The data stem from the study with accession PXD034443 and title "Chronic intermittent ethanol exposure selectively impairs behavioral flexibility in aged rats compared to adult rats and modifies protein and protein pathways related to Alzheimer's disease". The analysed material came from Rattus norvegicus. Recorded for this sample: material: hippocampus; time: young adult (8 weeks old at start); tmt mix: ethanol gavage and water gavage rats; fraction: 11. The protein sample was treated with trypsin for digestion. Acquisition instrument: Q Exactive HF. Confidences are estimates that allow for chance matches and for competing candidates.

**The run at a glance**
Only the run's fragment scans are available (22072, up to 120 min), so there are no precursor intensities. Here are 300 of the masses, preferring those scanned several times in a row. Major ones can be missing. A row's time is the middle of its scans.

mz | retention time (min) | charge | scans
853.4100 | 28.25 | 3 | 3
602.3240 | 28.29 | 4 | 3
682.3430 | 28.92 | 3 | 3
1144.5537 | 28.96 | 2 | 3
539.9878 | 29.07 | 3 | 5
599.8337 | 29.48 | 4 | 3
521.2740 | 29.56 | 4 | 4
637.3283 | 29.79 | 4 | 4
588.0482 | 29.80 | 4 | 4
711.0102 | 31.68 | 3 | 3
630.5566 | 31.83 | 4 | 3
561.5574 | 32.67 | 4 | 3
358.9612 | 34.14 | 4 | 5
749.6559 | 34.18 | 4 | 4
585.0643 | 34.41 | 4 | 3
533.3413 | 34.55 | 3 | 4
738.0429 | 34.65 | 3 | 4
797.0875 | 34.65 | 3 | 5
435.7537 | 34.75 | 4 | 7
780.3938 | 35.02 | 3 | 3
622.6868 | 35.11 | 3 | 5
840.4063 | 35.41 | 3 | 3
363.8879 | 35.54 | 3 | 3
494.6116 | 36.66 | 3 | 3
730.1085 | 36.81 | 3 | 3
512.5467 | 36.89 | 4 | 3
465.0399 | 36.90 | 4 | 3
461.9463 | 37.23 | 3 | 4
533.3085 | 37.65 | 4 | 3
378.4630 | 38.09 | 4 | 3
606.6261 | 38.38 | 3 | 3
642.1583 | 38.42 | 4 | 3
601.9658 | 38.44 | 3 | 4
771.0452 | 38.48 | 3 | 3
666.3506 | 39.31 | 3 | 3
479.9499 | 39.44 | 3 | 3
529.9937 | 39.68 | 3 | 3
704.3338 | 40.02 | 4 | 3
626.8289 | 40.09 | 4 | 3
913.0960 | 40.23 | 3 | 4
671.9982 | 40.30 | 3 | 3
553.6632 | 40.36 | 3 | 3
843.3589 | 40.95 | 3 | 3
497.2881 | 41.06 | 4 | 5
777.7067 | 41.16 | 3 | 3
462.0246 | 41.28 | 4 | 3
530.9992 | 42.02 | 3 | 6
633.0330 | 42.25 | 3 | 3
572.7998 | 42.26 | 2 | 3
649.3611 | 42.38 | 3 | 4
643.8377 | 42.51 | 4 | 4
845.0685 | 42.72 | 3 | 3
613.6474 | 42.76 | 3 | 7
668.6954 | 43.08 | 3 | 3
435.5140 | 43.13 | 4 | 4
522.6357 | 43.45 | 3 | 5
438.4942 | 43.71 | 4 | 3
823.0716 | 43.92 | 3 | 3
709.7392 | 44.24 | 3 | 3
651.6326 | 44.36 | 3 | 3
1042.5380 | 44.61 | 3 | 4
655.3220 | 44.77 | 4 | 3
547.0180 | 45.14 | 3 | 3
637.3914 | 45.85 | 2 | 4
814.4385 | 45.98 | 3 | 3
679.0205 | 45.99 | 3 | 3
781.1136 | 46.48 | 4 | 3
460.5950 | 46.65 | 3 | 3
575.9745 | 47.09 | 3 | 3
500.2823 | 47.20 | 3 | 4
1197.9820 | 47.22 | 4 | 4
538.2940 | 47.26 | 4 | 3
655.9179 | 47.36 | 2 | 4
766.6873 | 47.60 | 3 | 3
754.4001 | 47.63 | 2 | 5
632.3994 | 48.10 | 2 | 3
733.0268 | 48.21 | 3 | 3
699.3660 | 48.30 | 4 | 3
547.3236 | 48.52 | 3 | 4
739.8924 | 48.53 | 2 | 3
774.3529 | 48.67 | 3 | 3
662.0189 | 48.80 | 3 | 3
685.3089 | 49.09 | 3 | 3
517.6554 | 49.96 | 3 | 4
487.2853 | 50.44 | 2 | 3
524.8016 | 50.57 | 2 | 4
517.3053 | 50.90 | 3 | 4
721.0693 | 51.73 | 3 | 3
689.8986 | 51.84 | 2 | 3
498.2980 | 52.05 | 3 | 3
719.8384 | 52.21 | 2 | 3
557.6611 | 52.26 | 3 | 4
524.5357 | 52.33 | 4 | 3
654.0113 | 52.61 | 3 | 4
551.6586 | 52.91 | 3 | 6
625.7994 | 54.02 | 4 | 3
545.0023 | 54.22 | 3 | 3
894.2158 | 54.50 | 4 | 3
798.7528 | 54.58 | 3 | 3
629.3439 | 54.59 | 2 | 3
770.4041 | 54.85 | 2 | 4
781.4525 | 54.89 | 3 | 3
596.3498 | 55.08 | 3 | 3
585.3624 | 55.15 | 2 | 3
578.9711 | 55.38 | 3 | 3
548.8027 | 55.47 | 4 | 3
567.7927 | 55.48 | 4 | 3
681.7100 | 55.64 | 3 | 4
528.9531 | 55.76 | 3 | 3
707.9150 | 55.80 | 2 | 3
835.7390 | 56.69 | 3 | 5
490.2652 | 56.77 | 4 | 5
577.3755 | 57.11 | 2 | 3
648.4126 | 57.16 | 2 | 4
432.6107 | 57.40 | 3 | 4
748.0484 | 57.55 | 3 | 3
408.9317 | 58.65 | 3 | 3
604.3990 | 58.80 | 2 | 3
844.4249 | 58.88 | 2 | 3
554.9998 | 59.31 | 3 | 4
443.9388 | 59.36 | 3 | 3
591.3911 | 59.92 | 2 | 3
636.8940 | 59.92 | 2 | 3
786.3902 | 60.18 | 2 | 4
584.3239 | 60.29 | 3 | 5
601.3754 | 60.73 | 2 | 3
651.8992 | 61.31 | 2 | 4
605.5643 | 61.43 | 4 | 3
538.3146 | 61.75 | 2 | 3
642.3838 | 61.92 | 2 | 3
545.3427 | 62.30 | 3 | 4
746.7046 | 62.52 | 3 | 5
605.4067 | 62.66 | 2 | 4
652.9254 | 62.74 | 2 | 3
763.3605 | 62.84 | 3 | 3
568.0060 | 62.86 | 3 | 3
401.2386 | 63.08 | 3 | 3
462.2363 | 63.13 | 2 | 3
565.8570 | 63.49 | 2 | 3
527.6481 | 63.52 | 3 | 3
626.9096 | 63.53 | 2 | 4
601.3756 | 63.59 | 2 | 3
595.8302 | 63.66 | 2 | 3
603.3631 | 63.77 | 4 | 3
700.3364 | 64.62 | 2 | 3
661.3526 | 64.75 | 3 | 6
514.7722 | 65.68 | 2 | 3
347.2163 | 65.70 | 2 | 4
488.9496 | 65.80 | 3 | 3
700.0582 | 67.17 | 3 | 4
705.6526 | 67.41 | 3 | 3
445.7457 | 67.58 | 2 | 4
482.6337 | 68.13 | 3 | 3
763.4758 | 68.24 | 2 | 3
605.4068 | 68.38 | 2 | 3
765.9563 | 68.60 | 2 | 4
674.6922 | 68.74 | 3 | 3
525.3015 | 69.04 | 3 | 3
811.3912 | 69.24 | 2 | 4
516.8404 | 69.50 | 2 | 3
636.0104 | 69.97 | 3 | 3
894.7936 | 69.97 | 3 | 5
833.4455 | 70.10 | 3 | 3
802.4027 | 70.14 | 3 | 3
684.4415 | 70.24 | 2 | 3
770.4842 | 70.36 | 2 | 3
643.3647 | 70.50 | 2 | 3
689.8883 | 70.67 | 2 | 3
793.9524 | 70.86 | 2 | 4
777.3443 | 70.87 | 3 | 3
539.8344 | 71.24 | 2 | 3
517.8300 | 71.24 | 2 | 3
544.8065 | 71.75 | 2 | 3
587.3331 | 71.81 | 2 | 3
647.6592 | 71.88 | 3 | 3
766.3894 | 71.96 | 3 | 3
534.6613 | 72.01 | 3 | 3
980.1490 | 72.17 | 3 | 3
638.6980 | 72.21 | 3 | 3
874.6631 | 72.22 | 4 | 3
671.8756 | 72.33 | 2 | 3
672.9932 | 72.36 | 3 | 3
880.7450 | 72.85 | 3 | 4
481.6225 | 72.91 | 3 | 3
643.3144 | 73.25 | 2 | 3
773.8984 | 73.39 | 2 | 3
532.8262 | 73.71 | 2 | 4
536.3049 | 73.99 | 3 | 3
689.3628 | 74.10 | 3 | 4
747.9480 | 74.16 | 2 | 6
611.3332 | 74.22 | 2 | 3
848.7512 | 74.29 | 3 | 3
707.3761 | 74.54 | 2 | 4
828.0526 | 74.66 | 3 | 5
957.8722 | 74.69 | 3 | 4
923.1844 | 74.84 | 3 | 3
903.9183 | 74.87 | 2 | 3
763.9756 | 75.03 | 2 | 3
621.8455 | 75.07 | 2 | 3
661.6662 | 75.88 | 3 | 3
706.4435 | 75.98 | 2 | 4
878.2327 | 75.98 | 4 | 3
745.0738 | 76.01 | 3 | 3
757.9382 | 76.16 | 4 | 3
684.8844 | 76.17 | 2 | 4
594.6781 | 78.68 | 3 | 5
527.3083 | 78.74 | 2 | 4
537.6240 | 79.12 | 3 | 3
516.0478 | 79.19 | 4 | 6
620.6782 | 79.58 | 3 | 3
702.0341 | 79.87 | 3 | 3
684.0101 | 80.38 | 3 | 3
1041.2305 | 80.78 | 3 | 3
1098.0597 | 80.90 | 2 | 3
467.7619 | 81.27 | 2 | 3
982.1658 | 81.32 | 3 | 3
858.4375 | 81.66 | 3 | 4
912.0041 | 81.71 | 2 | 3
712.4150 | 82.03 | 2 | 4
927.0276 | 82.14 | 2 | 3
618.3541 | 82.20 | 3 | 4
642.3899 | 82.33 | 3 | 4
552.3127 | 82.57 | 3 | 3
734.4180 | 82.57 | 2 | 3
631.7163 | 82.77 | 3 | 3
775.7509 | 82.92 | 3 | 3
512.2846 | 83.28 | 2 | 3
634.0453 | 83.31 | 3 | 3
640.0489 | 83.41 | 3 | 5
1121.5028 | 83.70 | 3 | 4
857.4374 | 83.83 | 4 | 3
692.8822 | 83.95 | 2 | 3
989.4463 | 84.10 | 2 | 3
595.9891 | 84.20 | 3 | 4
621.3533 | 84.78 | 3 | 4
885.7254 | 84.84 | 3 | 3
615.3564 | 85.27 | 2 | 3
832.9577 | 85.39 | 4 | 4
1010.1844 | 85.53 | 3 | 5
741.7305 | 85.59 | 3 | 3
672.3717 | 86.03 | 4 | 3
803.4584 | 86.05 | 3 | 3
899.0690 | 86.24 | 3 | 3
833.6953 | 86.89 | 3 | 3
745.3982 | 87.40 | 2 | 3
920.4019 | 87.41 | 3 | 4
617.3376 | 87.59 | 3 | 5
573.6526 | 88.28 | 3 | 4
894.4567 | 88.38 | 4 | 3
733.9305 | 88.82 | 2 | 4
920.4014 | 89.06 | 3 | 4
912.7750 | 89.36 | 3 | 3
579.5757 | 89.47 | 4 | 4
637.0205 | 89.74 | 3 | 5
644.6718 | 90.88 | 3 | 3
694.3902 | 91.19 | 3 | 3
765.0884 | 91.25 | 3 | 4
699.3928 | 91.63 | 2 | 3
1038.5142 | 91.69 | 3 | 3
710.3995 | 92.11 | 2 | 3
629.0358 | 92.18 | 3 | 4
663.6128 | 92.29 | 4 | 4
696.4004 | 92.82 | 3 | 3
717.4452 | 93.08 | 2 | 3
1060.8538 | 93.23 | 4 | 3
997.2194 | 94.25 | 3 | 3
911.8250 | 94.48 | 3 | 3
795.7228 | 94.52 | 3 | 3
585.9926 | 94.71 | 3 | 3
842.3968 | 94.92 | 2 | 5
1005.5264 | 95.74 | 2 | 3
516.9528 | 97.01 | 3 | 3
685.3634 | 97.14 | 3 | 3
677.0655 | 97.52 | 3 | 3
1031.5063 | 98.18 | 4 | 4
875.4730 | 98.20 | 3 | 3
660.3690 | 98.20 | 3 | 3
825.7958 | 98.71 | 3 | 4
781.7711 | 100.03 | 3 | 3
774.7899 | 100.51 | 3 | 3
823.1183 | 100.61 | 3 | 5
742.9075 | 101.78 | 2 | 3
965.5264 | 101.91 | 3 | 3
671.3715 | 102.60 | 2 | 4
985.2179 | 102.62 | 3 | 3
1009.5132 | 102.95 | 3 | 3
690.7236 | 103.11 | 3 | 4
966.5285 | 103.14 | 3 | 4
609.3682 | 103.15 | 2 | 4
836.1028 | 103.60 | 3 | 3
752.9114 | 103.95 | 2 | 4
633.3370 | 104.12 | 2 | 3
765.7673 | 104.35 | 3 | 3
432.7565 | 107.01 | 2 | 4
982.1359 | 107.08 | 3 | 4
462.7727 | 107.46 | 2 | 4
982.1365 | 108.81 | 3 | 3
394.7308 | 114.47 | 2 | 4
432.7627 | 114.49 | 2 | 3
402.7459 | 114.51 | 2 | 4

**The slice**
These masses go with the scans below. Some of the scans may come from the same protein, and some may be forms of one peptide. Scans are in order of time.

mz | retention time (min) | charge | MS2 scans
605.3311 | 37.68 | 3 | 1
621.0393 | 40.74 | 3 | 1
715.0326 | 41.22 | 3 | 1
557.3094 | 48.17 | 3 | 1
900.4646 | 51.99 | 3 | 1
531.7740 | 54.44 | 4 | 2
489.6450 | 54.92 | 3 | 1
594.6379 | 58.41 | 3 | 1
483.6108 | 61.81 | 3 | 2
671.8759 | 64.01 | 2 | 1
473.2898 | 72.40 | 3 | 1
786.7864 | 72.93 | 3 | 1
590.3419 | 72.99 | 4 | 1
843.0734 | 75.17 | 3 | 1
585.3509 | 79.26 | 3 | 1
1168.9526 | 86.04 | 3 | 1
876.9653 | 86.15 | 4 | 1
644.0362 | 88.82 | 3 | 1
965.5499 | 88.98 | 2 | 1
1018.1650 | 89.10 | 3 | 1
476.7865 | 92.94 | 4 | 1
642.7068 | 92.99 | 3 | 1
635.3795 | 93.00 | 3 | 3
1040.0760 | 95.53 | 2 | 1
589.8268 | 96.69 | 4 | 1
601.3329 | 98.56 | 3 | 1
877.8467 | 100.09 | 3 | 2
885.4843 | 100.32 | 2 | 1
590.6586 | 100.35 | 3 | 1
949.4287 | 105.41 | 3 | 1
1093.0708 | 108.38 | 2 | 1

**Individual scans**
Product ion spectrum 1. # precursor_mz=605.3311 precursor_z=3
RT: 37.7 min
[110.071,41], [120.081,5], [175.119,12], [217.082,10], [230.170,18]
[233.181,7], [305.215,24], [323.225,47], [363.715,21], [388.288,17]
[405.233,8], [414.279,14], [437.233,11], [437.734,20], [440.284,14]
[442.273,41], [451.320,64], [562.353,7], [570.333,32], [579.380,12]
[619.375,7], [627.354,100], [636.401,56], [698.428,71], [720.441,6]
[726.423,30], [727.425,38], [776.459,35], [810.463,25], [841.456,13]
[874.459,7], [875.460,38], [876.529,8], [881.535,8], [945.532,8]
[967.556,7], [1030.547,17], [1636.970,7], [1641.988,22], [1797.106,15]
Ions assigned: no ion series assigned
Best match: no confident match

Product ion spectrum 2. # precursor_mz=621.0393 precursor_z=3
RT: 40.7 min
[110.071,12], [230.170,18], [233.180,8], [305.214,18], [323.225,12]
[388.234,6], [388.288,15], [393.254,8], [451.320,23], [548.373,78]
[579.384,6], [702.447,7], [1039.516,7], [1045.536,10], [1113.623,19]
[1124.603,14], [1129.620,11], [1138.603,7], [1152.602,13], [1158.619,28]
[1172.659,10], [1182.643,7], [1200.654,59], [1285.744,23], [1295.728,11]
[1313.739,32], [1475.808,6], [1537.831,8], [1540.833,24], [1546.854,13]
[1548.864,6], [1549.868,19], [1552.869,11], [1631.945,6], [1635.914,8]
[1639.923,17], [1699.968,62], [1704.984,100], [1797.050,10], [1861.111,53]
Ions assigned: [(451.320, "y1"), (548.373, "y2"), (1124.603, "y7"), (1113.623, "b4"), (1200.654, "b5"), (1313.739, "b6"), (1182.643, "b5-H2O"), (1295.728, "b6-H2O"), (1172.659, "a5"), (1285.744, "a6"), (1861.111, "parent"), (305.214, "cleaved tag")]
Best match: (+304.21)-K(+304.21)C(+57.02)SESIPK(+304.21) (99%)
Protein: Poly [ADP-ribose] polymerase 1 (Parp1, P27008)

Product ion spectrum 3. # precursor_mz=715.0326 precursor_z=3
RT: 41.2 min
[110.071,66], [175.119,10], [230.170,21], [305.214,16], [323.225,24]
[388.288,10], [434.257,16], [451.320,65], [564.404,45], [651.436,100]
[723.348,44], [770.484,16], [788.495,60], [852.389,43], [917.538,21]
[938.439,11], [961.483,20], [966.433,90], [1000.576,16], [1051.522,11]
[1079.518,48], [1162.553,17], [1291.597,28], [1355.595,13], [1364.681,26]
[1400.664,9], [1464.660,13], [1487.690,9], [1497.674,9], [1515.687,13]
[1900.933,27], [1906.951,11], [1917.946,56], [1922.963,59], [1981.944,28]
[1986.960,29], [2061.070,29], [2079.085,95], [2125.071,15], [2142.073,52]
Ions assigned: [(451.320, "y1"), (564.404, "y2"), (651.436, "y3"), (788.495, "y4"), (917.538, "y5"), (434.257, "b1"), (723.348, "b4"), (852.389, "b5"), (966.433, "b6"), (1079.518, "b7"), (1355.595, "b9"), (770.484, "y4-H2O"), (1000.576, "y6-CH4SO"), (1162.553, "b8-CH4SO"), (1291.597, "b9-CH4SO"), (1515.687, "b11-CH4SO"), (938.439, "a6"), (1051.522, "a7"), (110.071, "immonium H"), (305.214, "cleaved tag")]
Best match: (+304.21)-ESSDENLM(+15.99)EHSLK(+304.21) (99%)
Protein: receptor protein serine/threonine kinase (Bmpr2, F1LQC5)

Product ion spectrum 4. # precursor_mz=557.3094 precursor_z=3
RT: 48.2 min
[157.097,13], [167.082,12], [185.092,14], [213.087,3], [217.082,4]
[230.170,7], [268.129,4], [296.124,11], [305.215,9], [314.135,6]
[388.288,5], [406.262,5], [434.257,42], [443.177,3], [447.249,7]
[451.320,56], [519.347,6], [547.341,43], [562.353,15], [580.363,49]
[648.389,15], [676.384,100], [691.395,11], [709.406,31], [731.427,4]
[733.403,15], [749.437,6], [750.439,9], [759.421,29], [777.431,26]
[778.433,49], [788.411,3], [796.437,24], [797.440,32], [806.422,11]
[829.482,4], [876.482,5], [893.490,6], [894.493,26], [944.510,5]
Ions assigned: [(451.320, "y1"), (580.363, "y2"), (709.406, "y3"), (796.437, "y4"), (893.490, "y5"), (447.249, "y5 2+"), (434.257, "b1"), (547.341, "b2"), (676.384, "b3"), (777.431, "b4"), (562.353, "y2-H2O"), (691.395, "y3-H2O"), (778.433, "y4-H2O"), (759.421, "b4-H2O"), (406.262, "a1"), (519.347, "a2"), (648.389, "a3"), (749.437, "a4"), (157.097, "internal PS-CO"), (167.082, "internal PS-H2O"), (185.092, "internal PS"), (217.082, "internal SE"), (296.124, "internal PSE-H2O"), (314.135, "internal PSE"), (443.177, "internal PSEE"), (305.215, "cleaved tag")]
Best match: (+304.21)-ELETPSEEK(+304.21) (99%)
Protein: a variant or close relative of Brevican core protein (Bcan, P55068)

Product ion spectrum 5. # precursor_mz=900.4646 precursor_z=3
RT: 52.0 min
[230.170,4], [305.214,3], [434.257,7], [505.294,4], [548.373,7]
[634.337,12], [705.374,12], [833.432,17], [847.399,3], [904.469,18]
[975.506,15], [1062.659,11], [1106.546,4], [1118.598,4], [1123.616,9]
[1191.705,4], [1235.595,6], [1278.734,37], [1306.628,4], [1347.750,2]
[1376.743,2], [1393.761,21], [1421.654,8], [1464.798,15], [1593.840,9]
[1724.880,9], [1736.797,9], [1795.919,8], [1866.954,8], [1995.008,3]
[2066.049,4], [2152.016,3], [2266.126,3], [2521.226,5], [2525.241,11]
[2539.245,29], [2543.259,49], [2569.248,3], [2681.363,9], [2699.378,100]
Ions assigned: no ion series assigned
Best match: none found

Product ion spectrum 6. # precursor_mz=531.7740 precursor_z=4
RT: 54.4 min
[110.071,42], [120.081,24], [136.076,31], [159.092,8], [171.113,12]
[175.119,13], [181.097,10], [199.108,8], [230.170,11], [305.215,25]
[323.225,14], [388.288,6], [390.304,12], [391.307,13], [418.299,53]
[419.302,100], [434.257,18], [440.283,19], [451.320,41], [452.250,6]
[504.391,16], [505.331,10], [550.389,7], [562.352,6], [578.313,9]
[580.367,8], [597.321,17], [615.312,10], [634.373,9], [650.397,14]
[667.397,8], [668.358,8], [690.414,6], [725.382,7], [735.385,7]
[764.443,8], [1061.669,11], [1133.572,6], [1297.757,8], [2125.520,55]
Ions assigned: [(451.320, "y1"), (434.257, "b1"), (597.321, "b2"), (668.358, "b3"), (562.352, "y2-NH3"), (690.414, "y3-NH3"), (136.076, "immonium Y"), (305.215, "cleaved tag")]
Best match: (+304.21)-EYAEDDNIYQQK(+304.21) (90%)
Protein: Ubiquitin thioesterase OTUB1 (Otub1, B2RYG6)

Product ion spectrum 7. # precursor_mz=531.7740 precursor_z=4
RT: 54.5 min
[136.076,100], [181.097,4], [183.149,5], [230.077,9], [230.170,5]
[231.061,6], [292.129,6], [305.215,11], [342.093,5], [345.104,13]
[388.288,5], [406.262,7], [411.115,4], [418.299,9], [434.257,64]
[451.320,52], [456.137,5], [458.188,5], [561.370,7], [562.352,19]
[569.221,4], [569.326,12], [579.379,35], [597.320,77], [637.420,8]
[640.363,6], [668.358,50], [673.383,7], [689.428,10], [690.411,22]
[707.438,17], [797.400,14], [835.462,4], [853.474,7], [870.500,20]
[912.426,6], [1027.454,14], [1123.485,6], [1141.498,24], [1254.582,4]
Same precursor as scan 6 and at about the same time. The peaks in common include scan 6's b1, b2, b3 and y1.
Ions assigned: [(451.320, "y1"), (579.379, "y2"), (707.438, "y3"), (870.500, "y4"), (434.257, "b1"), (597.320, "b2"), (668.358, "b3"), (797.400, "b4"), (912.426, "b5"), (1027.454, "b6"), (1141.498, "b7"), (1254.582, "b8"), (561.370, "y2-H2O"), (562.352, "y2-NH3"), (689.428, "y3-H2O"), (690.411, "y3-NH3"), (853.474, "y4-NH3"), (1123.485, "b7-H2O"), (406.262, "a1"), (569.326, "a2"), (640.363, "a3"), (230.077, "internal DN"), (231.061, "internal DD"), (292.129, "internal YQ"), (345.104, "internal DDN"), (458.188, "internal DDNI"), (136.076, "immonium Y"), (305.215, "cleaved tag")]
Best match: (+304.21)-EYAEDDNIYQQK(+304.21) (99%)
Protein: Ubiquitin thioesterase OTUB1 (Otub1, B2RYG6)

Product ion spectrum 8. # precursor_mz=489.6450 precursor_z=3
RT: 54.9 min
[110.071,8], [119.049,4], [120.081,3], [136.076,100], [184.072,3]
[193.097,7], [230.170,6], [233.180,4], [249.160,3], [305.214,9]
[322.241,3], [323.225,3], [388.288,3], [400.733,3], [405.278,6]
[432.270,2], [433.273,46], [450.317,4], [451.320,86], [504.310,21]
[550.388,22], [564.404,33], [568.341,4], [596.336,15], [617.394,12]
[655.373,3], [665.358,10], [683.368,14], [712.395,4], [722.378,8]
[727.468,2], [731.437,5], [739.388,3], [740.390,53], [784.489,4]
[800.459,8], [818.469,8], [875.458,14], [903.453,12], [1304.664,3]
Ions assigned: [(451.320, "y1"), (550.388, "y2"), (433.273, "b1"), (504.310, "b2"), (617.394, "b3"), (731.437, "b4"), (818.469, "b5"), (800.459, "b5-H2O"), (405.278, "a1"), (305.214, "cleaved tag")]
Best match: (+304.21)-QALNSVVK(+304.21) (99%)
Protein: TBC1 domain family member 23 (Tbc1d23, D4AAH9)

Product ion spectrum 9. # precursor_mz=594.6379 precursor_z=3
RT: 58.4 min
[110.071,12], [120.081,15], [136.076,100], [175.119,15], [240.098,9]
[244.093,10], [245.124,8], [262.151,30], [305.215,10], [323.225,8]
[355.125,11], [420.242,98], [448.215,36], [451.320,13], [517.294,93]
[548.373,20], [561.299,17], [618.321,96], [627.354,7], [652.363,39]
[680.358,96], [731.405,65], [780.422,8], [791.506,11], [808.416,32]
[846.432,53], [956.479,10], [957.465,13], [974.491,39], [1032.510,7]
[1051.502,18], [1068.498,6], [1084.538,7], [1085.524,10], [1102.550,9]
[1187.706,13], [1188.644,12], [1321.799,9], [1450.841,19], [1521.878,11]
Ions assigned: [(175.119, "y1"), (262.151, "y2"), (448.215, "y4"), (561.299, "y5"), (618.321, "y6"), (731.405, "y7"), (846.432, "y8"), (974.491, "y9"), (1102.550, "y10"), (420.242, "b1"), (517.294, "b2"), (680.358, "b3"), (808.416, "b4"), (1051.502, "b6"), (245.124, "y2-NH3"), (956.479, "y9-H2O"), (957.465, "y9-NH3"), (1084.538, "y10-H2O"), (1085.524, "y10-NH3"), (652.363, "a3"), (780.422, "a4"), (244.093, "internal QD"), (136.076, "immonium Y"), (305.215, "cleaved tag")]
Best match: (+304.21)-DPYQQDLGIGESR (99%)
Protein: receptor protein serine/threonine kinase (Bmpr2, F1LQC5)

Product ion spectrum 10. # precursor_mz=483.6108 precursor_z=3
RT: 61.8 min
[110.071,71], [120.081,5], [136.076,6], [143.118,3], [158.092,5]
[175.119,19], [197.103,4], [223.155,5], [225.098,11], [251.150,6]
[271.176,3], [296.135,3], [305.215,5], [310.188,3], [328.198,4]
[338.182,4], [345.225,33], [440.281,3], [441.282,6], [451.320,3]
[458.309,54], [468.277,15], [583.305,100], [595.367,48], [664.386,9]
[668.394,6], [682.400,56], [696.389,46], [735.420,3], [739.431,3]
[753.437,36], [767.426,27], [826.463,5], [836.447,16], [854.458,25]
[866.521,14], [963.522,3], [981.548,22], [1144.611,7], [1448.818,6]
Ions assigned: [(175.119, "y1"), (345.225, "y3"), (458.309, "y4"), (595.367, "y5"), (682.400, "y6"), (753.437, "y7"), (866.521, "y8"), (981.548, "y9"), (468.277, "b1"), (583.305, "b2"), (696.389, "b3"), (767.426, "b4"), (854.458, "b5"), (158.092, "y1-NH3"), (271.176, "y2-NH3"), (328.198, "y3-NH3"), (441.282, "y4-NH3"), (664.386, "y6-H2O"), (735.420, "y7-H2O"), (836.447, "b5-H2O"), (440.281, "a1"), (668.394, "a3"), (739.431, "a4"), (826.463, "a5"), (1448.818, "parent"), (197.103, "internal SH-CO"), (223.155, "internal HL-CO"), (225.098, "internal SH"), (251.150, "internal HL"), (296.135, "internal ASH"), (338.182, "internal SHL"), (110.071, "immonium H"), (136.076, "immonium Y"), (305.215, "cleaved tag")]
Best match: (+304.21)-YDLASHLGIR (99%)
Protein: MTCL family member 3 (Mtcl3, A0ABK0L8H3)

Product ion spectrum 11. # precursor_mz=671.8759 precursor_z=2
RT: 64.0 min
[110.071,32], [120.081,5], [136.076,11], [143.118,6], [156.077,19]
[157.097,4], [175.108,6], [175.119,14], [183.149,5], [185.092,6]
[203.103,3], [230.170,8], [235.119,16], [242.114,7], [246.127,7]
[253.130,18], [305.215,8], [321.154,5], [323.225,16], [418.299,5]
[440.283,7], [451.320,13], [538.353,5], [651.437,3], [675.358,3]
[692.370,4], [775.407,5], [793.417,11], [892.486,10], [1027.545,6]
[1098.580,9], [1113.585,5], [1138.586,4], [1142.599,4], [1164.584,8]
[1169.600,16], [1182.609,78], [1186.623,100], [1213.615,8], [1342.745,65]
Ions assigned: [(175.119, "y1"), (692.370, "b4"), (793.417, "b5"), (892.486, "b6"), (321.154, "y2-NH3"), (775.407, "b5-H2O"), (1342.745, "parent"), (136.076, "immonium Y"), (305.215, "cleaved tag")]
Best match: (+304.21)-GSGWTVIYR (90%)
Protein: Teneurin transmembrane protein 3 (Tenm3, A0ABK0M886)

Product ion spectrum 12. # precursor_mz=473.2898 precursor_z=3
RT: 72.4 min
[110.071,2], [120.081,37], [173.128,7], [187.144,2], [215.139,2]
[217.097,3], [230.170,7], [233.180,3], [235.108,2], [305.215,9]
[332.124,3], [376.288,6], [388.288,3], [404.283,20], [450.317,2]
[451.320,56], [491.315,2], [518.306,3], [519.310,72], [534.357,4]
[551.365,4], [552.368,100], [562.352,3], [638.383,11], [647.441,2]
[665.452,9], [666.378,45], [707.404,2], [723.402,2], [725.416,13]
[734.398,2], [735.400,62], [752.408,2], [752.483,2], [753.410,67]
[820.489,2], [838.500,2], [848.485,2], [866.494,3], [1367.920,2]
Ions assigned: [(451.320, "y1"), (552.368, "y2"), (665.452, "y3"), (752.483, "y4"), (404.283, "b1"), (519.310, "b2"), (666.378, "b3"), (753.410, "b4"), (866.494, "b5"), (534.357, "y2-H2O"), (647.441, "y3-H2O"), (735.400, "b4-H2O"), (848.485, "b5-H2O"), (376.288, "a1"), (491.315, "a2"), (638.383, "a3"), (725.416, "a4"), (838.500, "a5"), (187.144, "internal IT-CO"), (215.139, "internal IT"), (217.097, "internal FS-H2O"), (235.108, "internal FS"), (120.081, "immonium F"), (305.215, "cleaved tag")]
Best match: (+304.21)-VDFSITK(+304.21) (99%)
Protein: Transformer-2 protein homolog beta (Tra2b, P62997)

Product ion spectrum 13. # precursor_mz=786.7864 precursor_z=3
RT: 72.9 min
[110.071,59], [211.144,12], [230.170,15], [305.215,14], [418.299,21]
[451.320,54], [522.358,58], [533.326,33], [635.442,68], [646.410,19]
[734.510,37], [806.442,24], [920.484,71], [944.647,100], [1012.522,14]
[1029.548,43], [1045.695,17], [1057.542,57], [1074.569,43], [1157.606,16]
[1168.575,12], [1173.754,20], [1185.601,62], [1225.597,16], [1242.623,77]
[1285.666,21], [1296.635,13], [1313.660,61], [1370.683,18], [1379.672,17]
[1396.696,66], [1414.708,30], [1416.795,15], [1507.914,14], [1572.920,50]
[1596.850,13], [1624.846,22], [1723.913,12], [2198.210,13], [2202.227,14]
Ions assigned: [(451.320, "y1"), (522.358, "y2"), (635.442, "y3"), (734.510, "y4"), (944.647, "y6"), (1045.695, "y7"), (1173.754, "y9"), (418.299, "b1"), (533.326, "b2"), (646.410, "b3"), (806.442, "b4"), (920.484, "b5"), (1057.542, "b6"), (1185.601, "b7"), (1242.623, "b8"), (1313.660, "b9"), (1414.708, "b10"), (1624.846, "b12"), (1723.913, "b13"), (1168.575, "b7-NH3"), (1225.597, "b8-NH3"), (1296.635, "b9-NH3"), (1396.696, "b10-H2O"), (1029.548, "a6"), (1157.606, "a7"), (1285.666, "a9"), (1596.850, "a12"), (211.144, "internal PL"), (110.071, "immonium H"), (305.215, "cleaved tag")]
Best match: (+304.21)-IDIC(+57.02)NHQGATPLVLAK(+304.21) (99%)
Protein: Ankyrin repeat domain-containing protein 46 (Ankrd46, Q76K24)

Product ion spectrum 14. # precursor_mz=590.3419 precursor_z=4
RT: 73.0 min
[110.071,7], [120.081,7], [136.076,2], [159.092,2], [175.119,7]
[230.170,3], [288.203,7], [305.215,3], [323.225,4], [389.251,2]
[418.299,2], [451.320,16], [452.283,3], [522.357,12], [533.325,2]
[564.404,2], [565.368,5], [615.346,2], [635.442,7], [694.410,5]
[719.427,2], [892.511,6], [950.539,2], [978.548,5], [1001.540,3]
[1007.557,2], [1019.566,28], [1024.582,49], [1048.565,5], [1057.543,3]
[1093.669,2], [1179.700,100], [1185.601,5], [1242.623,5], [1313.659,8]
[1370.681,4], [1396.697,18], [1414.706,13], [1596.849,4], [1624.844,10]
The same neutral mass as scan 13, at another charge and at about the same time. Recurring here: scan 13's b7, b8, b9, b10, b12, y1, y2 and y3.
Ions assigned: [(451.320, "y1"), (522.357, "y2"), (635.442, "y3"), (418.299, "b1"), (533.325, "b2"), (1057.543, "b6"), (1185.601, "b7"), (1242.623, "b8"), (1313.659, "b9"), (1414.706, "b10"), (1624.844, "b12"), (1396.697, "b10-H2O"), (1596.849, "a12"), (110.071, "immonium H"), (305.215, "cleaved tag")]
Best match: (+304.21)-IDIC(+57.02)NHQGATPLVLAK(+304.21) (99%)
Protein: Ankyrin repeat domain-containing protein 46 (Ankrd46, Q76K24)

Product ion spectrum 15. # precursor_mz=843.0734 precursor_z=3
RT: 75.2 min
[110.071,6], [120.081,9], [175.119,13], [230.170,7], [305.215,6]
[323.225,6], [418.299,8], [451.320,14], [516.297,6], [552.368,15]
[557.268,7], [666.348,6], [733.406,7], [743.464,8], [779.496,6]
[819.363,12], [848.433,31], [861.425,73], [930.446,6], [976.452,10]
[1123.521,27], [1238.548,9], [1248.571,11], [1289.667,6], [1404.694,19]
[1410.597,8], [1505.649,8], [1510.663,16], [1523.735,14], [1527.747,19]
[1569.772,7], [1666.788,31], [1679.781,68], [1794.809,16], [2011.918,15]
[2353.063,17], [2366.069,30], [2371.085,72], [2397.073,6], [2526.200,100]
Ions assigned: [(175.119, "y1"), (516.297, "y4"), (861.425, "y8"), (976.452, "y9"), (1123.521, "y10"), (1238.548, "y11"), (1410.597, "y13"), (1679.781, "y15"), (1794.809, "y16"), (733.406, "b4"), (848.433, "b5"), (1289.667, "b9"), (1404.694, "b10"), (1666.788, "b12"), (2011.918, "b16"), (120.081, "immonium F"), (305.215, "cleaved tag")]
Best match: (+304.21)-AELDDLRGDDFN(+0.98)GSSNPLMR (90%)
Protein: MTCL family member 3 (Mtcl3, A0ABK0L8H3)

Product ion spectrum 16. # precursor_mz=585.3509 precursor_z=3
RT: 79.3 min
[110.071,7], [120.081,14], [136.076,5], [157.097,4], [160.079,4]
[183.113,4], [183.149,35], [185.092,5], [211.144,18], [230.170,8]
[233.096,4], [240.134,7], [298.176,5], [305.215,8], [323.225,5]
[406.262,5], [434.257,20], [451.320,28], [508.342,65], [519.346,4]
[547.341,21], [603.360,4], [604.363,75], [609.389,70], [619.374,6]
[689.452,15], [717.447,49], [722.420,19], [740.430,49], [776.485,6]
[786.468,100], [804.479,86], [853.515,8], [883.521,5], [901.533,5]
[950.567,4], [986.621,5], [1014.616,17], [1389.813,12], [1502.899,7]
Ions assigned: [(451.320, "y1"), (508.342, "y2"), (609.389, "y3"), (740.430, "y4"), (853.515, "y5"), (950.567, "y6"), (434.257, "b1"), (547.341, "b2"), (604.363, "b3"), (717.447, "b4"), (804.479, "b5"), (901.533, "b6"), (1014.616, "b7"), (722.420, "y4-H2O"), (786.468, "b5-H2O"), (883.521, "b6-H2O"), (406.262, "a1"), (519.346, "a2"), (689.452, "a4"), (776.485, "a5"), (986.621, "a7"), (157.097, "internal SP-CO"), (183.149, "internal PI-CO"), (185.092, "internal SP"), (211.144, "internal PI"), (233.096, "internal MT"), (298.176, "internal ISP"), (305.215, "cleaved tag")]
Best match: (+304.21)-ELGISPIMTGK(+304.21) (99%)
Protein: F-actin monooxygenase (Mical3, A0A8I6A4K7)

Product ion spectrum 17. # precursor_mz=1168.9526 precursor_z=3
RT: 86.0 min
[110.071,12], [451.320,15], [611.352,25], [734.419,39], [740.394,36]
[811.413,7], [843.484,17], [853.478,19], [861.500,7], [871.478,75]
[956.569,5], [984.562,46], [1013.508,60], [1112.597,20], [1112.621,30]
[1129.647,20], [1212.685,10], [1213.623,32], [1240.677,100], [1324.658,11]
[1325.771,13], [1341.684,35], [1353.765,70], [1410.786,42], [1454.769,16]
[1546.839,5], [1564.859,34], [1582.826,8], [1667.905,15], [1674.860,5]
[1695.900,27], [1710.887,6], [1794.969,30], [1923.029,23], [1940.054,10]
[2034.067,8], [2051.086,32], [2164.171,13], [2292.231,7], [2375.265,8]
Ions assigned: [(451.320, "y1"), (611.352, "y2"), (740.394, "y3"), (853.478, "y4"), (1013.508, "y5"), (1213.623, "y7"), (1341.684, "y8"), (1454.769, "y9"), (1582.826, "y10"), (1710.887, "y11"), (734.419, "b4"), (871.478, "b5"), (984.562, "b6"), (1112.621, "b7"), (1240.677, "b8"), (1353.765, "b9"), (1410.786, "b10"), (1564.859, "b12"), (1695.900, "b13"), (1794.969, "b14"), (1923.029, "b15"), (2051.086, "b16"), (2164.171, "b17"), (2292.231, "b18"), (1324.658, "y8-NH3"), (1546.839, "b12-H2O"), (2034.067, "b16-NH3"), (2375.265, "b19-H2O"), (843.484, "a5"), (956.569, "a6"), (1212.685, "a8"), (1325.771, "a9"), (1667.905, "a13"), (110.071, "immonium H")]
Best match: (+304.21)-GMQIHIQQIGPGMVQQIQTVC(+57.02)IEC(+57.02)K(+304.21) (99%)
Protein: DnaJ (Hsp40) homolog, subfamily A, member 4 (Dnaja4, Q4QR73)

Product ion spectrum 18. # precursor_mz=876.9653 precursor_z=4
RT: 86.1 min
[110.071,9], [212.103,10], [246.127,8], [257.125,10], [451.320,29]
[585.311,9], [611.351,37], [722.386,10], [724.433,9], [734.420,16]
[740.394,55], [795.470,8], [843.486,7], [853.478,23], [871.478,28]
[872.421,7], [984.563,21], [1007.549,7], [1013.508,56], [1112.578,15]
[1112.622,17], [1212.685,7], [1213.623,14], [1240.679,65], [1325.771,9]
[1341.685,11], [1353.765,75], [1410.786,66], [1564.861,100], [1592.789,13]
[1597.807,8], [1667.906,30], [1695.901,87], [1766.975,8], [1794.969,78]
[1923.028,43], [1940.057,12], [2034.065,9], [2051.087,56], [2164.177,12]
The same neutral mass as scan 17, at another charge and at about the same time. Recurring here: scan 17's b17, y1, y2, y3, y4, y5, y7 and y8.
Ions assigned: [(451.320, "y1"), (611.351, "y2"), (740.394, "y3"), (853.478, "y4"), (1013.508, "y5"), (1112.578, "y6"), (1213.623, "y7"), (1341.685, "y8"), (734.420, "b4"), (871.478, "b5"), (984.563, "b6"), (1112.622, "b7"), (1240.679, "b8"), (1353.765, "b9"), (1410.786, "b10"), (1564.861, "b12"), (1695.901, "b13"), (1794.969, "b14"), (1923.028, "b15"), (2051.087, "b16"), (2164.177, "b17"), (722.386, "y3-H2O"), (2034.065, "b16-NH3"), (843.486, "a5"), (1212.685, "a8"), (1325.771, "a9"), (1667.906, "a13"), (1766.975, "a14"), (212.103, "internal GPG"), (257.125, "internal QQ"), (110.071, "immonium H")]
Best match: (+304.21)-GMQIHIQQIGPGMVQQIQTVC(+57.02)IEC(+57.02)K(+304.21) (99%)
Protein: DnaJ (Hsp40) homolog, subfamily A, member 4 (Dnaja4, Q4QR73)

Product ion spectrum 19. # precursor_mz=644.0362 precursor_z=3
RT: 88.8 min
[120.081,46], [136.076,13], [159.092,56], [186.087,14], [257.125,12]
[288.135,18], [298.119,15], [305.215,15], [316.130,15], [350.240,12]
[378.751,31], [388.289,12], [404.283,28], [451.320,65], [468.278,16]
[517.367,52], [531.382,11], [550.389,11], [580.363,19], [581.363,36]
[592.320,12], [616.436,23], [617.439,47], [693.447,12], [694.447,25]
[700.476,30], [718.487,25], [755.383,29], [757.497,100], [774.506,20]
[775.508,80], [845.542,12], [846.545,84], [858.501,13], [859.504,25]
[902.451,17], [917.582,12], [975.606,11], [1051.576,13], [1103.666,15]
Ions assigned: [(451.320, "y1"), (580.363, "y2"), (693.447, "y3"), (468.278, "b1"), (581.363, "b2"), (694.447, "b3"), (1051.576, "b6"), (136.076, "immonium Y"), (159.092, "immonium W"), (305.215, "cleaved tag")]
Best match: (+304.21)-YLLQDNWLEK(+304.21) (99%)
Protein: ERO1-like protein alpha (Ero1a, Q8R4A1)

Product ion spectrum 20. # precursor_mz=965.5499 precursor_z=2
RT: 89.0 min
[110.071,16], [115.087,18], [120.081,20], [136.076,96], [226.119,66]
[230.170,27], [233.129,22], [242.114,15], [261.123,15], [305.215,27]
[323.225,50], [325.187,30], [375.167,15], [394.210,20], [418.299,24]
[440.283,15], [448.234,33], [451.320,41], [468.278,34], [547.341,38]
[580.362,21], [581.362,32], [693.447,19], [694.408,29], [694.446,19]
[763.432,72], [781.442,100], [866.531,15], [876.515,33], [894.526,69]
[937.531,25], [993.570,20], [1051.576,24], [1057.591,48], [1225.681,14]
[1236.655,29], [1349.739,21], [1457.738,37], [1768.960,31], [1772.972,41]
The same neutral mass as scan 19, in a different charge state and at about the same time. The peaks in common include scan 19's b1, b2, b3, b6, y1, y2 and y3.
Ions assigned: [(451.320, "y1"), (580.362, "y2"), (693.447, "y3"), (993.570, "y5"), (1236.655, "y7"), (1349.739, "y8"), (468.278, "b1"), (581.362, "b2"), (694.446, "b3"), (937.531, "b5"), (1051.576, "b6"), (440.283, "a1"), (136.076, "immonium Y"), (305.215, "cleaved tag")]
Best match: (+304.21)-YLLQDNWLEK(+304.21) (99%)
Protein: ERO1-like protein alpha (Ero1a, Q8R4A1)

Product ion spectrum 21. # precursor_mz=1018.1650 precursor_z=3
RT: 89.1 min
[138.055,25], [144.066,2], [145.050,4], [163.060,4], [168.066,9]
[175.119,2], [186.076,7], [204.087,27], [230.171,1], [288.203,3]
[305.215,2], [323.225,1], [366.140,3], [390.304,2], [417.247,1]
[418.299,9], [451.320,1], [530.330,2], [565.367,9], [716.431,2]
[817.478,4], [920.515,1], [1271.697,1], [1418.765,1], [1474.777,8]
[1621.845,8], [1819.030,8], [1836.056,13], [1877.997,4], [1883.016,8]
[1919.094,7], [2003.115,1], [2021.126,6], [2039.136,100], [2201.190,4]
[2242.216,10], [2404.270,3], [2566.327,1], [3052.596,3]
Ions assigned: [(175.119, "y1"), (288.203, "y2"), (417.247, "y3"), (530.330, "y4"), (716.431, "y6"), (817.478, "y7"), (1271.697, "y12"), (1418.765, "y13"), (418.299, "b1"), (565.367, "b2"), (920.515, "b6"), (390.304, "a1"), (138.055, "ox HexNAc fragment"), (144.066, "ox HexNAc fragment"), (168.066, "ox HexNAc-2H2O"), (186.076, "ox HexNAc-H2O"), (204.087, "ox HexNAc"), (366.140, "ox HexHexNAc"), (1836.056, "Y0"), (2039.136, "Y1"), (2242.216, "Y2"), (2404.270, "Y3"), (2566.327, "Y4"), (305.215, "cleaved tag")]
Best match: (+304.21)-IFPSGN(+1216.42)VTSVLELR (90%)
Protein: Teneurin transmembrane protein 3 (Tenm3, A0ABK0M886)

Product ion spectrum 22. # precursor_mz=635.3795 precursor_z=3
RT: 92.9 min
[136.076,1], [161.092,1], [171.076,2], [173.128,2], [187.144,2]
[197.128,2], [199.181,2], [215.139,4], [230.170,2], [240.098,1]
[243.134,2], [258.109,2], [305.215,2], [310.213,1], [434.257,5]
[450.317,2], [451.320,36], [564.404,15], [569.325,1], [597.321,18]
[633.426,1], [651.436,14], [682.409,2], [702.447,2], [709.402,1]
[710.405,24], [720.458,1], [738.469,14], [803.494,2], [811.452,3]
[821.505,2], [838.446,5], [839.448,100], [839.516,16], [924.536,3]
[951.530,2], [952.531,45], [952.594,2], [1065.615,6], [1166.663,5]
Ions assigned: [(451.320, "y1"), (564.404, "y2"), (651.436, "y3"), (738.469, "y4"), (839.516, "y5"), (952.594, "y6"), (434.257, "b1"), (597.321, "b2"), (710.405, "b3"), (839.448, "b4"), (952.531, "b5"), (1065.615, "b6"), (1166.663, "b7"), (633.426, "y3-H2O"), (720.458, "y4-H2O"), (821.505, "y5-H2O"), (569.325, "a2"), (682.409, "a3"), (811.452, "a4"), (924.536, "a5"), (187.144, "internal IT-CO"), (197.128, "internal IT-H2O"), (215.139, "internal IT"), (243.134, "internal IE"), (136.076, "immonium Y"), (305.215, "cleaved tag")]
Best match: (+304.21)-EYIEIITSSIK(+304.21) (99%)
Protein: Protein BRICK1 (Brk1, A6IBT1)

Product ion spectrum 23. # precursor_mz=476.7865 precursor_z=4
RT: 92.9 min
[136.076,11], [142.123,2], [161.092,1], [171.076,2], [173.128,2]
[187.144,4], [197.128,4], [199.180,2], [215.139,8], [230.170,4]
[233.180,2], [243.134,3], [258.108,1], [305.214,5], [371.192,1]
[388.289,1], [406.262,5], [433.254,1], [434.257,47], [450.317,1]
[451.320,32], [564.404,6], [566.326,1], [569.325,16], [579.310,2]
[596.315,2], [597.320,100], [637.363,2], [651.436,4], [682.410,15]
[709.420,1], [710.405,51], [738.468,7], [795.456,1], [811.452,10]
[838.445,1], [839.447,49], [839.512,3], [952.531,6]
The same neutral mass as scan 22, in a different charge state and at about the same time. Shared peaks include scan 22's b3, b4, b5, y1, y2, y3, y4 and y5.
Ions assigned: [(451.320, "y1"), (564.404, "y2"), (651.436, "y3"), (738.468, "y4"), (839.512, "y5"), (434.257, "b1"), (597.320, "b2"), (710.405, "b3"), (839.447, "b4"), (952.531, "b5"), (579.310, "b2-H2O"), (406.262, "a1"), (569.325, "a2"), (682.410, "a3"), (811.452, "a4"), (187.144, "internal IT-CO"), (197.128, "internal IT-H2O"), (215.139, "internal IT"), (243.134, "internal IE"), (136.076, "immonium Y"), (305.214, "cleaved tag")]
Best match: (+304.21)-EYIEIITSSIK(+304.21) (99%)
Protein: Protein BRICK1 (Brk1, A6IBT1)

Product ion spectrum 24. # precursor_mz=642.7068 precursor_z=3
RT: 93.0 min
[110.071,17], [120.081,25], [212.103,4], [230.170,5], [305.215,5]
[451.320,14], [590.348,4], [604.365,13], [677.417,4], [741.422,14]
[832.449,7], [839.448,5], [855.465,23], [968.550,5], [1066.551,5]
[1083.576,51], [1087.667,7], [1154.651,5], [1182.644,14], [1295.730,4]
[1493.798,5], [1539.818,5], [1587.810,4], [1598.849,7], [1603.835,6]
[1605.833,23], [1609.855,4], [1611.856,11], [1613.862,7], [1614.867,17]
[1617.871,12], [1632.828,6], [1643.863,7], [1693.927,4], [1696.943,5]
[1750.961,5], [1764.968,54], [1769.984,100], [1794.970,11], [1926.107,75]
Ions assigned: no ion series assigned
Best match: unassigned

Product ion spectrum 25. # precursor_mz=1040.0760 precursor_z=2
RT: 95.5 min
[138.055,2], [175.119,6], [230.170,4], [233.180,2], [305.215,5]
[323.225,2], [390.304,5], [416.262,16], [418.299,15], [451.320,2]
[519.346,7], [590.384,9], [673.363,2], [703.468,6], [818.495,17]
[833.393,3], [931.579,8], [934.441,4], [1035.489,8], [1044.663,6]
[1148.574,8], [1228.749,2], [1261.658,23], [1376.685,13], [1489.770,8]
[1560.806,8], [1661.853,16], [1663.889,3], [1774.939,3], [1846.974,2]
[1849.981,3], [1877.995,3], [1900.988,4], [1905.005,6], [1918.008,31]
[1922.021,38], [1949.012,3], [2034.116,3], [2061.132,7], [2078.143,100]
Ions assigned: [(175.119, "y1"), (416.262, "y3"), (673.363, "y6"), (833.393, "y7"), (934.441, "y8"), (1035.489, "y9"), (1148.574, "y10"), (1261.658, "y11"), (1376.685, "y12"), (1489.770, "y13"), (1560.806, "y14"), (1661.853, "y15"), (418.299, "b1"), (519.346, "b2"), (590.384, "b3"), (703.468, "b4"), (818.495, "b5"), (931.579, "b6"), (1044.663, "b7"), (1663.889, "b13"), (1228.749, "b9-H2O"), (390.304, "a1"), (305.215, "cleaved tag")]
Best match: (+304.21)-LTAIDILTTC(+57.02)AADIQR (99%)
Protein: U5 small nuclear ribonucleoprotein 200 kDa helicase (Snrnp200, F1LNJ2)

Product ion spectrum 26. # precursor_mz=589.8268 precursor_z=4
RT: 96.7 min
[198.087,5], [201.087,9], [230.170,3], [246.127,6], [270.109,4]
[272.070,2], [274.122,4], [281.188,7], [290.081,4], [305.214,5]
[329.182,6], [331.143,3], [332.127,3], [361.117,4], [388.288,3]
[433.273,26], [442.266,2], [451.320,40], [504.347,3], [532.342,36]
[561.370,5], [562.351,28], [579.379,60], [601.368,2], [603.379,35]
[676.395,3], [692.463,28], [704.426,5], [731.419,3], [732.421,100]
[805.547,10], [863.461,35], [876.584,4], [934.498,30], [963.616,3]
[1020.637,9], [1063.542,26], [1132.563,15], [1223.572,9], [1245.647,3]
Ions assigned: [(451.320, "y1"), (579.379, "y2"), (692.463, "y3"), (805.547, "y4"), (876.584, "y5"), (963.616, "y6"), (1020.637, "y7"), (433.273, "b1"), (532.342, "b2"), (603.379, "b3"), (732.421, "b4"), (863.461, "b5"), (934.498, "b6"), (1063.542, "b7"), (1223.572, "b8"), (561.370, "y2-H2O"), (562.351, "y2-NH3"), (504.347, "a2"), (704.426, "a4"), (201.087, "internal AE"), (246.127, "internal C(+57.02)I-CO"), (272.070, "internal EC(+57.02)-H2O"), (274.122, "internal C(+57.02)I"), (290.081, "internal EC(+57.02)"), (329.182, "internal IGSA"), (331.143, "internal C(+57.02)IG"), (332.127, "internal AEM"), (361.117, "internal AEC(+57.02)"), (305.214, "cleaved tag")]
Best match: (+304.21)-QVAEMAEC(+57.02)IGSALIQK(+304.21) (99%)
Protein: Long-chain-fatty-acid--CoA ligase 1 (Acsl1, P18163)

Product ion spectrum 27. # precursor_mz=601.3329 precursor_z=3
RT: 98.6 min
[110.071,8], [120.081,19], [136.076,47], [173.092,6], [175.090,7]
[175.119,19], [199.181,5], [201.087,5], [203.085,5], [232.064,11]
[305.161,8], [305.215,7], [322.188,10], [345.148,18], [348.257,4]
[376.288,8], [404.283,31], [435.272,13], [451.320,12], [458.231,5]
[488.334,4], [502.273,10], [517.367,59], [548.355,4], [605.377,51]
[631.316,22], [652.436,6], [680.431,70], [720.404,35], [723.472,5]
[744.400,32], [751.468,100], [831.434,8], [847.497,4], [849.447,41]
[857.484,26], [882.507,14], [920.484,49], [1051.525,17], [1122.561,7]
Ions assigned: [(175.119, "y1"), (322.188, "y2"), (435.272, "y3"), (548.355, "y4"), (605.377, "y5"), (720.404, "y6"), (849.447, "y7"), (920.484, "y8"), (1051.525, "y9"), (1122.561, "y10"), (404.283, "b1"), (517.367, "b2"), (680.431, "b3"), (751.468, "b4"), (882.507, "b5"), (305.161, "y2-NH3"), (831.434, "y7-H2O"), (376.288, "a1"), (652.436, "a3"), (723.472, "a4"), (173.092, "internal AE-CO"), (175.090, "internal AM-CO"), (201.087, "internal AE"), (203.085, "internal AM"), (120.081, "immonium F"), (136.076, "immonium Y"), (305.215, "cleaved tag")]
Best match: (+304.21)-VIYAMAEDGLLFR (99%)
Protein: Cationic amino acid transporter 3 (Slc7a3, O08812)

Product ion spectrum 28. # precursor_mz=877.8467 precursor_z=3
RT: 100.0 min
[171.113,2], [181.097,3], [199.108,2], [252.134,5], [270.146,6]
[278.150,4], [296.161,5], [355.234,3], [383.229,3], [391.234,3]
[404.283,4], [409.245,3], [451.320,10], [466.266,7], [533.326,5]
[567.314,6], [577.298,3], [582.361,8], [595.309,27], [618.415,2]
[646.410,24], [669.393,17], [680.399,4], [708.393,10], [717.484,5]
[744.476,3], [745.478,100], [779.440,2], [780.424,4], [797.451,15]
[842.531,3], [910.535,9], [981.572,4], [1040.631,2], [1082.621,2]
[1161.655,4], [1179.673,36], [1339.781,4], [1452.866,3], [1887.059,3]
Ions assigned: [(451.320, "y1"), (582.361, "y2"), (669.393, "y3"), (797.451, "y4"), (910.535, "y5"), (981.572, "y6"), (1082.621, "y7"), (1179.673, "y8"), (1887.059, "y15"), (404.283, "b1"), (533.326, "b2"), (646.410, "b3"), (745.478, "b4"), (842.531, "b5"), (1040.631, "b7"), (1339.781, "b10"), (1452.866, "b11"), (779.440, "y4-H2O"), (780.424, "y4-NH3"), (1161.655, "y8-H2O"), (618.415, "a3"), (717.484, "a4"), (171.113, "internal LG"), (181.097, "internal PT-H2O"), (199.108, "internal PT"), (252.134, "internal PTA-H2O"), (270.146, "internal PTA"), (278.150, "internal PPT-H2O"), (296.161, "internal PPT"), (383.229, "internal IPTA"), (409.245, "internal PPTL"), (466.266, "internal PPTLG"), (595.309, "internal PPTLGE")]
Best match: (+304.21)-VELVPPTLGEIPTAIQSMK(+304.21) (99%)
Protein: ATP synthase F(0) complex subunit g, mitochondrial (Atp5mg, Q6PDU7)

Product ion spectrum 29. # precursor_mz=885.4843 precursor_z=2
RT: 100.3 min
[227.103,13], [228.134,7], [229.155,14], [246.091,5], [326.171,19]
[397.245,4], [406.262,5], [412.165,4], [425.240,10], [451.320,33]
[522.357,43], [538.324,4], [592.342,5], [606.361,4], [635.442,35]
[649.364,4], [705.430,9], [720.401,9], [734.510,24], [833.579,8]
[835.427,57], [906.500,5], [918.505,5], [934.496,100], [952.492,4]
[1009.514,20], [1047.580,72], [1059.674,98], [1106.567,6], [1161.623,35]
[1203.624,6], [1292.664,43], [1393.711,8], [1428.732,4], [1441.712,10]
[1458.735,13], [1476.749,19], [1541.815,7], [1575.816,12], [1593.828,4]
Ions assigned: [(229.155, "y2"), (606.361, "b3"), (705.430, "b4"), (952.492, "b6"), (1009.514, "b7"), (1106.567, "b8"), (1203.624, "b9"), (1428.732, "b11"), (1541.815, "b12"), (412.165, "internal C(+57.02)GPP")]
Best match: (+304.21)-MGLVSC(+57.02)GPPPQLPL (90%)
Protein: Brevican core protein (Bcan, P55068)

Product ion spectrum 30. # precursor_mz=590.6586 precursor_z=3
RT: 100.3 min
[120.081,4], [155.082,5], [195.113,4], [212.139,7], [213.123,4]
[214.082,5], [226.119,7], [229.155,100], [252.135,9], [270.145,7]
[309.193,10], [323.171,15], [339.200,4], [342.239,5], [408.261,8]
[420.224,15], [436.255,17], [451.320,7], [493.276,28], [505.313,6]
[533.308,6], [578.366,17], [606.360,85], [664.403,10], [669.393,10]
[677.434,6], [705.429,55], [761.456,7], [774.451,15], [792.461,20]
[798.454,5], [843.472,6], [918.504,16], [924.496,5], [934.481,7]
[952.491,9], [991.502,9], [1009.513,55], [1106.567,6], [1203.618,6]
The same neutral mass as scan 29, in a different charge state and at about the same time. Recurring here: that scan's b3, b4, b6, b7, b8, b9 and y2.
Ions assigned: [(229.155, "y2"), (342.239, "y3"), (664.403, "y6"), (761.456, "y7"), (436.255, "b1"), (493.276, "b2"), (606.360, "b3"), (705.429, "b4"), (792.461, "b5"), (952.491, "b6"), (1009.513, "b7"), (1106.567, "b8"), (1203.618, "b9"), (774.451, "b5-H2O"), (934.481, "b6-H2O"), (991.502, "b7-H2O"), (408.261, "a1"), (578.366, "a3"), (677.434, "a4"), (924.496, "a6"), (155.082, "internal GP"), (195.113, "internal PP"), (226.119, "internal PQ"), (252.135, "internal GPP"), (323.171, "internal PPQ"), (339.200, "internal PQL"), (420.224, "internal PPPQ"), (533.308, "internal PPPQL")]
Best match: (+304.21)-MGLVSC(+57.02)GPPPQLPL (99%)
Protein: Brevican core protein (Bcan, P55068)

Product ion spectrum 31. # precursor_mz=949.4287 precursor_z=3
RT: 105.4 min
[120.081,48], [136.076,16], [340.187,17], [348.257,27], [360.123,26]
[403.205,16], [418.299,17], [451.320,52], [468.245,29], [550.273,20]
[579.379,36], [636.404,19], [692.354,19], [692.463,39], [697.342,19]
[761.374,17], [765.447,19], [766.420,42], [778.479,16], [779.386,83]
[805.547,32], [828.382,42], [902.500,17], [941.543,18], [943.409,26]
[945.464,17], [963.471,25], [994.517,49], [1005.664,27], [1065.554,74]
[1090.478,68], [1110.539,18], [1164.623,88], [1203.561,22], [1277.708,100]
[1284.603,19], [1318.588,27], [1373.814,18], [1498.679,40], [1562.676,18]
Ions assigned: [(403.205, "y5"), (550.273, "y6"), (697.342, "y7"), (828.382, "y8"), (943.409, "y9"), (1090.478, "y10"), (1203.561, "y11"), (1318.588, "y12"), (1562.676, "y14"), (692.354, "b5"), (779.386, "b6"), (963.471, "b8"), (1110.539, "b9"), (1284.603, "b11"), (1498.679, "y14-CH4SO"), (761.374, "b6-H2O"), (945.464, "b8-H2O"), (360.123, "internal PM(+15.99)D"), (120.081, "immonium F")]
Best match: (+304.21)-EGGSGSPSFSSPM(+15.99)DIFDMFFGGGGR (99%)
Protein: DnaJ (Hsp40) homolog, subfamily A, member 4 (Dnaja4, Q4QR73)

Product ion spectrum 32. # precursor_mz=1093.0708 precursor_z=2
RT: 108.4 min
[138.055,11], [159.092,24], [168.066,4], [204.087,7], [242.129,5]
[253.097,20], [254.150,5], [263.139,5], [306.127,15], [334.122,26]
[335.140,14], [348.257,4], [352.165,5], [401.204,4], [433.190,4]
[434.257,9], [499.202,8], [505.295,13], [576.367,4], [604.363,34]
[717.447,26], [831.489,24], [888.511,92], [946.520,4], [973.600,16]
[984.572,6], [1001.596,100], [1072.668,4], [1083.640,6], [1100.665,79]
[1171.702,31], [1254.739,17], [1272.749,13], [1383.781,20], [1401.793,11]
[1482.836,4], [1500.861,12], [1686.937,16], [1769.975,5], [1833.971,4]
Ions assigned: [(352.165, "y2"), (499.202, "y3"), (434.257, "b1"), (505.295, "b2"), (604.363, "b3"), (717.447, "b4"), (831.489, "b5"), (888.511, "b6"), (1001.596, "b7"), (1100.665, "b8"), (1171.702, "b9"), (1272.749, "b10"), (1401.793, "b11"), (1500.861, "b12"), (1686.937, "b13"), (1833.971, "b14"), (984.572, "b7-NH3"), (1083.640, "b8-NH3"), (1254.739, "b10-H2O"), (1383.781, "b11-H2O"), (1769.975, "b14-CH4SO"), (576.367, "a3"), (973.600, "a7"), (1072.668, "a8"), (306.127, "internal WM(+15.99)-CO"), (334.122, "internal WM(+15.99)"), (401.204, "internal VATE"), (433.190, "internal VWM(+15.99)"), (159.092, "immonium W")]
Best match: (+304.21)-EAVLNGLVATEVWM(+15.99)WF (99%)
Protein: ATP synthase F(0) complex subunit g, mitochondrial (Atp5mg, Q6PDU7)

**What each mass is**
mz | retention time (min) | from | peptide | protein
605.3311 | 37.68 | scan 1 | not assigned | -
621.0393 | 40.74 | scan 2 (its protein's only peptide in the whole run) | (+304.21)-K(+304.21)C(+57.02)SESIPK(+304.21) | Parp1 (rests on one peptide)
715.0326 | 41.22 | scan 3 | (+304.21)-ESSDENLM(+15.99)EHSLK(+304.21) | Bmpr2
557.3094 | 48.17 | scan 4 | (+304.21)-ELETPSEEK(+304.21) | a variant or close relative of Bcan
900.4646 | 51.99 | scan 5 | not assigned | -
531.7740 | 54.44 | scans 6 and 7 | (+304.21)-EYAEDDNIYQQK(+304.21) | Otub1
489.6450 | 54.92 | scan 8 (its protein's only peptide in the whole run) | (+304.21)-QALNSVVK(+304.21) | Tbc1d23 (rests on one peptide)
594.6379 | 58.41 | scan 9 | (+304.21)-DPYQQDLGIGESR | Bmpr2
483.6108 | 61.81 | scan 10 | (+304.21)-YDLASHLGIR | Mtcl3
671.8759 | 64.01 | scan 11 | (+304.21)-GSGWTVIYR | Tenm3
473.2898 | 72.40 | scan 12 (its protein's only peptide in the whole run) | (+304.21)-VDFSITK(+304.21) | Tra2b (rests on one peptide)
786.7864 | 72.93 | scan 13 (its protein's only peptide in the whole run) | (+304.21)-IDIC(+57.02)NHQGATPLVLAK(+304.21) | Ankrd46 (rests on one peptide)
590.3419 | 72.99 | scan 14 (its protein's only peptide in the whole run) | (+304.21)-IDIC(+57.02)NHQGATPLVLAK(+304.21) | Ankrd46 (rests on one peptide)
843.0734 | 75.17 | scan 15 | (+304.21)-AELDDLRGDDFN(+0.98)GSSNPLMR | Mtcl3
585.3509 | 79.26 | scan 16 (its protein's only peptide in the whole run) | (+304.21)-ELGISPIMTGK(+304.21) | Mical3 (rests on one peptide)
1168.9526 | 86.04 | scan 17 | (+304.21)-GMQIHIQQIGPGMVQQIQTVC(+57.02)IEC(+57.02)K(+304.21) | Dnaja4
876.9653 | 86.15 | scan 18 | (+304.21)-GMQIHIQQIGPGMVQQIQTVC(+57.02)IEC(+57.02)K(+304.21) | Dnaja4
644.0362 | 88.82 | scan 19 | (+304.21)-YLLQDNWLEK(+304.21) | Ero1a
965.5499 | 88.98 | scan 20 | (+304.21)-YLLQDNWLEK(+304.21) | Ero1a
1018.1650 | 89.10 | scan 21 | (+304.21)-IFPSGN(+1216.42)VTSVLELR | Tenm3
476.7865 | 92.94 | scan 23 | (+304.21)-EYIEIITSSIK(+304.21) | Brk1
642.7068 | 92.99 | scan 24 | not assigned | -
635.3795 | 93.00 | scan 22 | (+304.21)-EYIEIITSSIK(+304.21) | Brk1
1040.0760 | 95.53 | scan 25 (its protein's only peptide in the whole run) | (+304.21)-LTAIDILTTC(+57.02)AADIQR | Snrnp200 (rests on one peptide)
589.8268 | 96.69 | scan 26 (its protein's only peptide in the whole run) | (+304.21)-QVAEMAEC(+57.02)IGSALIQK(+304.21) | Acsl1 (rests on one peptide)
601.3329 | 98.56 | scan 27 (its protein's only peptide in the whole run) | (+304.21)-VIYAMAEDGLLFR | Slc7a3 (rests on one peptide)
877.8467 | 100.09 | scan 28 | (+304.21)-VELVPPTLGEIPTAIQSMK(+304.21) | Atp5mg
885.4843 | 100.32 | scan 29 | (+304.21)-MGLVSC(+57.02)GPPPQLPL | Bcan
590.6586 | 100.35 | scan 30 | (+304.21)-MGLVSC(+57.02)GPPPQLPL | Bcan
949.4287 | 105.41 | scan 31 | (+304.21)-EGGSGSPSFSSPM(+15.99)DIFDMFFGGGGR | Dnaja4
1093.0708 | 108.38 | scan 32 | (+304.21)-EAVLNGLVATEVWM(+15.99)WF | Atp5mg

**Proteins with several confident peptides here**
- Scans 3 and 9: 2 peptides of receptor protein serine/threonine kinase (Bmpr2, F1LQC5). These scans cover residues 52-64 and 693-705 of its 1052 residues.
- Scans 4, 29 and 30: 2 peptides of Brevican core protein (Bcan, P55068) or of its close relatives.
- Scans 10 and 15: 2 peptides of MTCL family member 3 (Mtcl3, A0ABK0L8H3). These scans cover residues 614-633 and 733-742 of its 974 residues.
- Scans 11 and 21: 2 peptides of Teneurin transmembrane protein 3 (Tenm3, A0ABK0M886). These scans cover residues 1211-1224 and 2241-2249 of its 2720 residues.
- Scans 17, 18 and 31: 2 peptides of DnaJ (Hsp40) homolog, subfamily A, member 4 (Dnaja4, Q4QR73). These scans cover residues 232-256 and 316-340 of its 555 residues.
- Scans 28 and 32: 2 peptides of ATP synthase F(0) complex subunit g, mitochondrial (Atp5mg, Q6PDU7). These scans cover residues 36-54 and 72-87 of its 103 residues.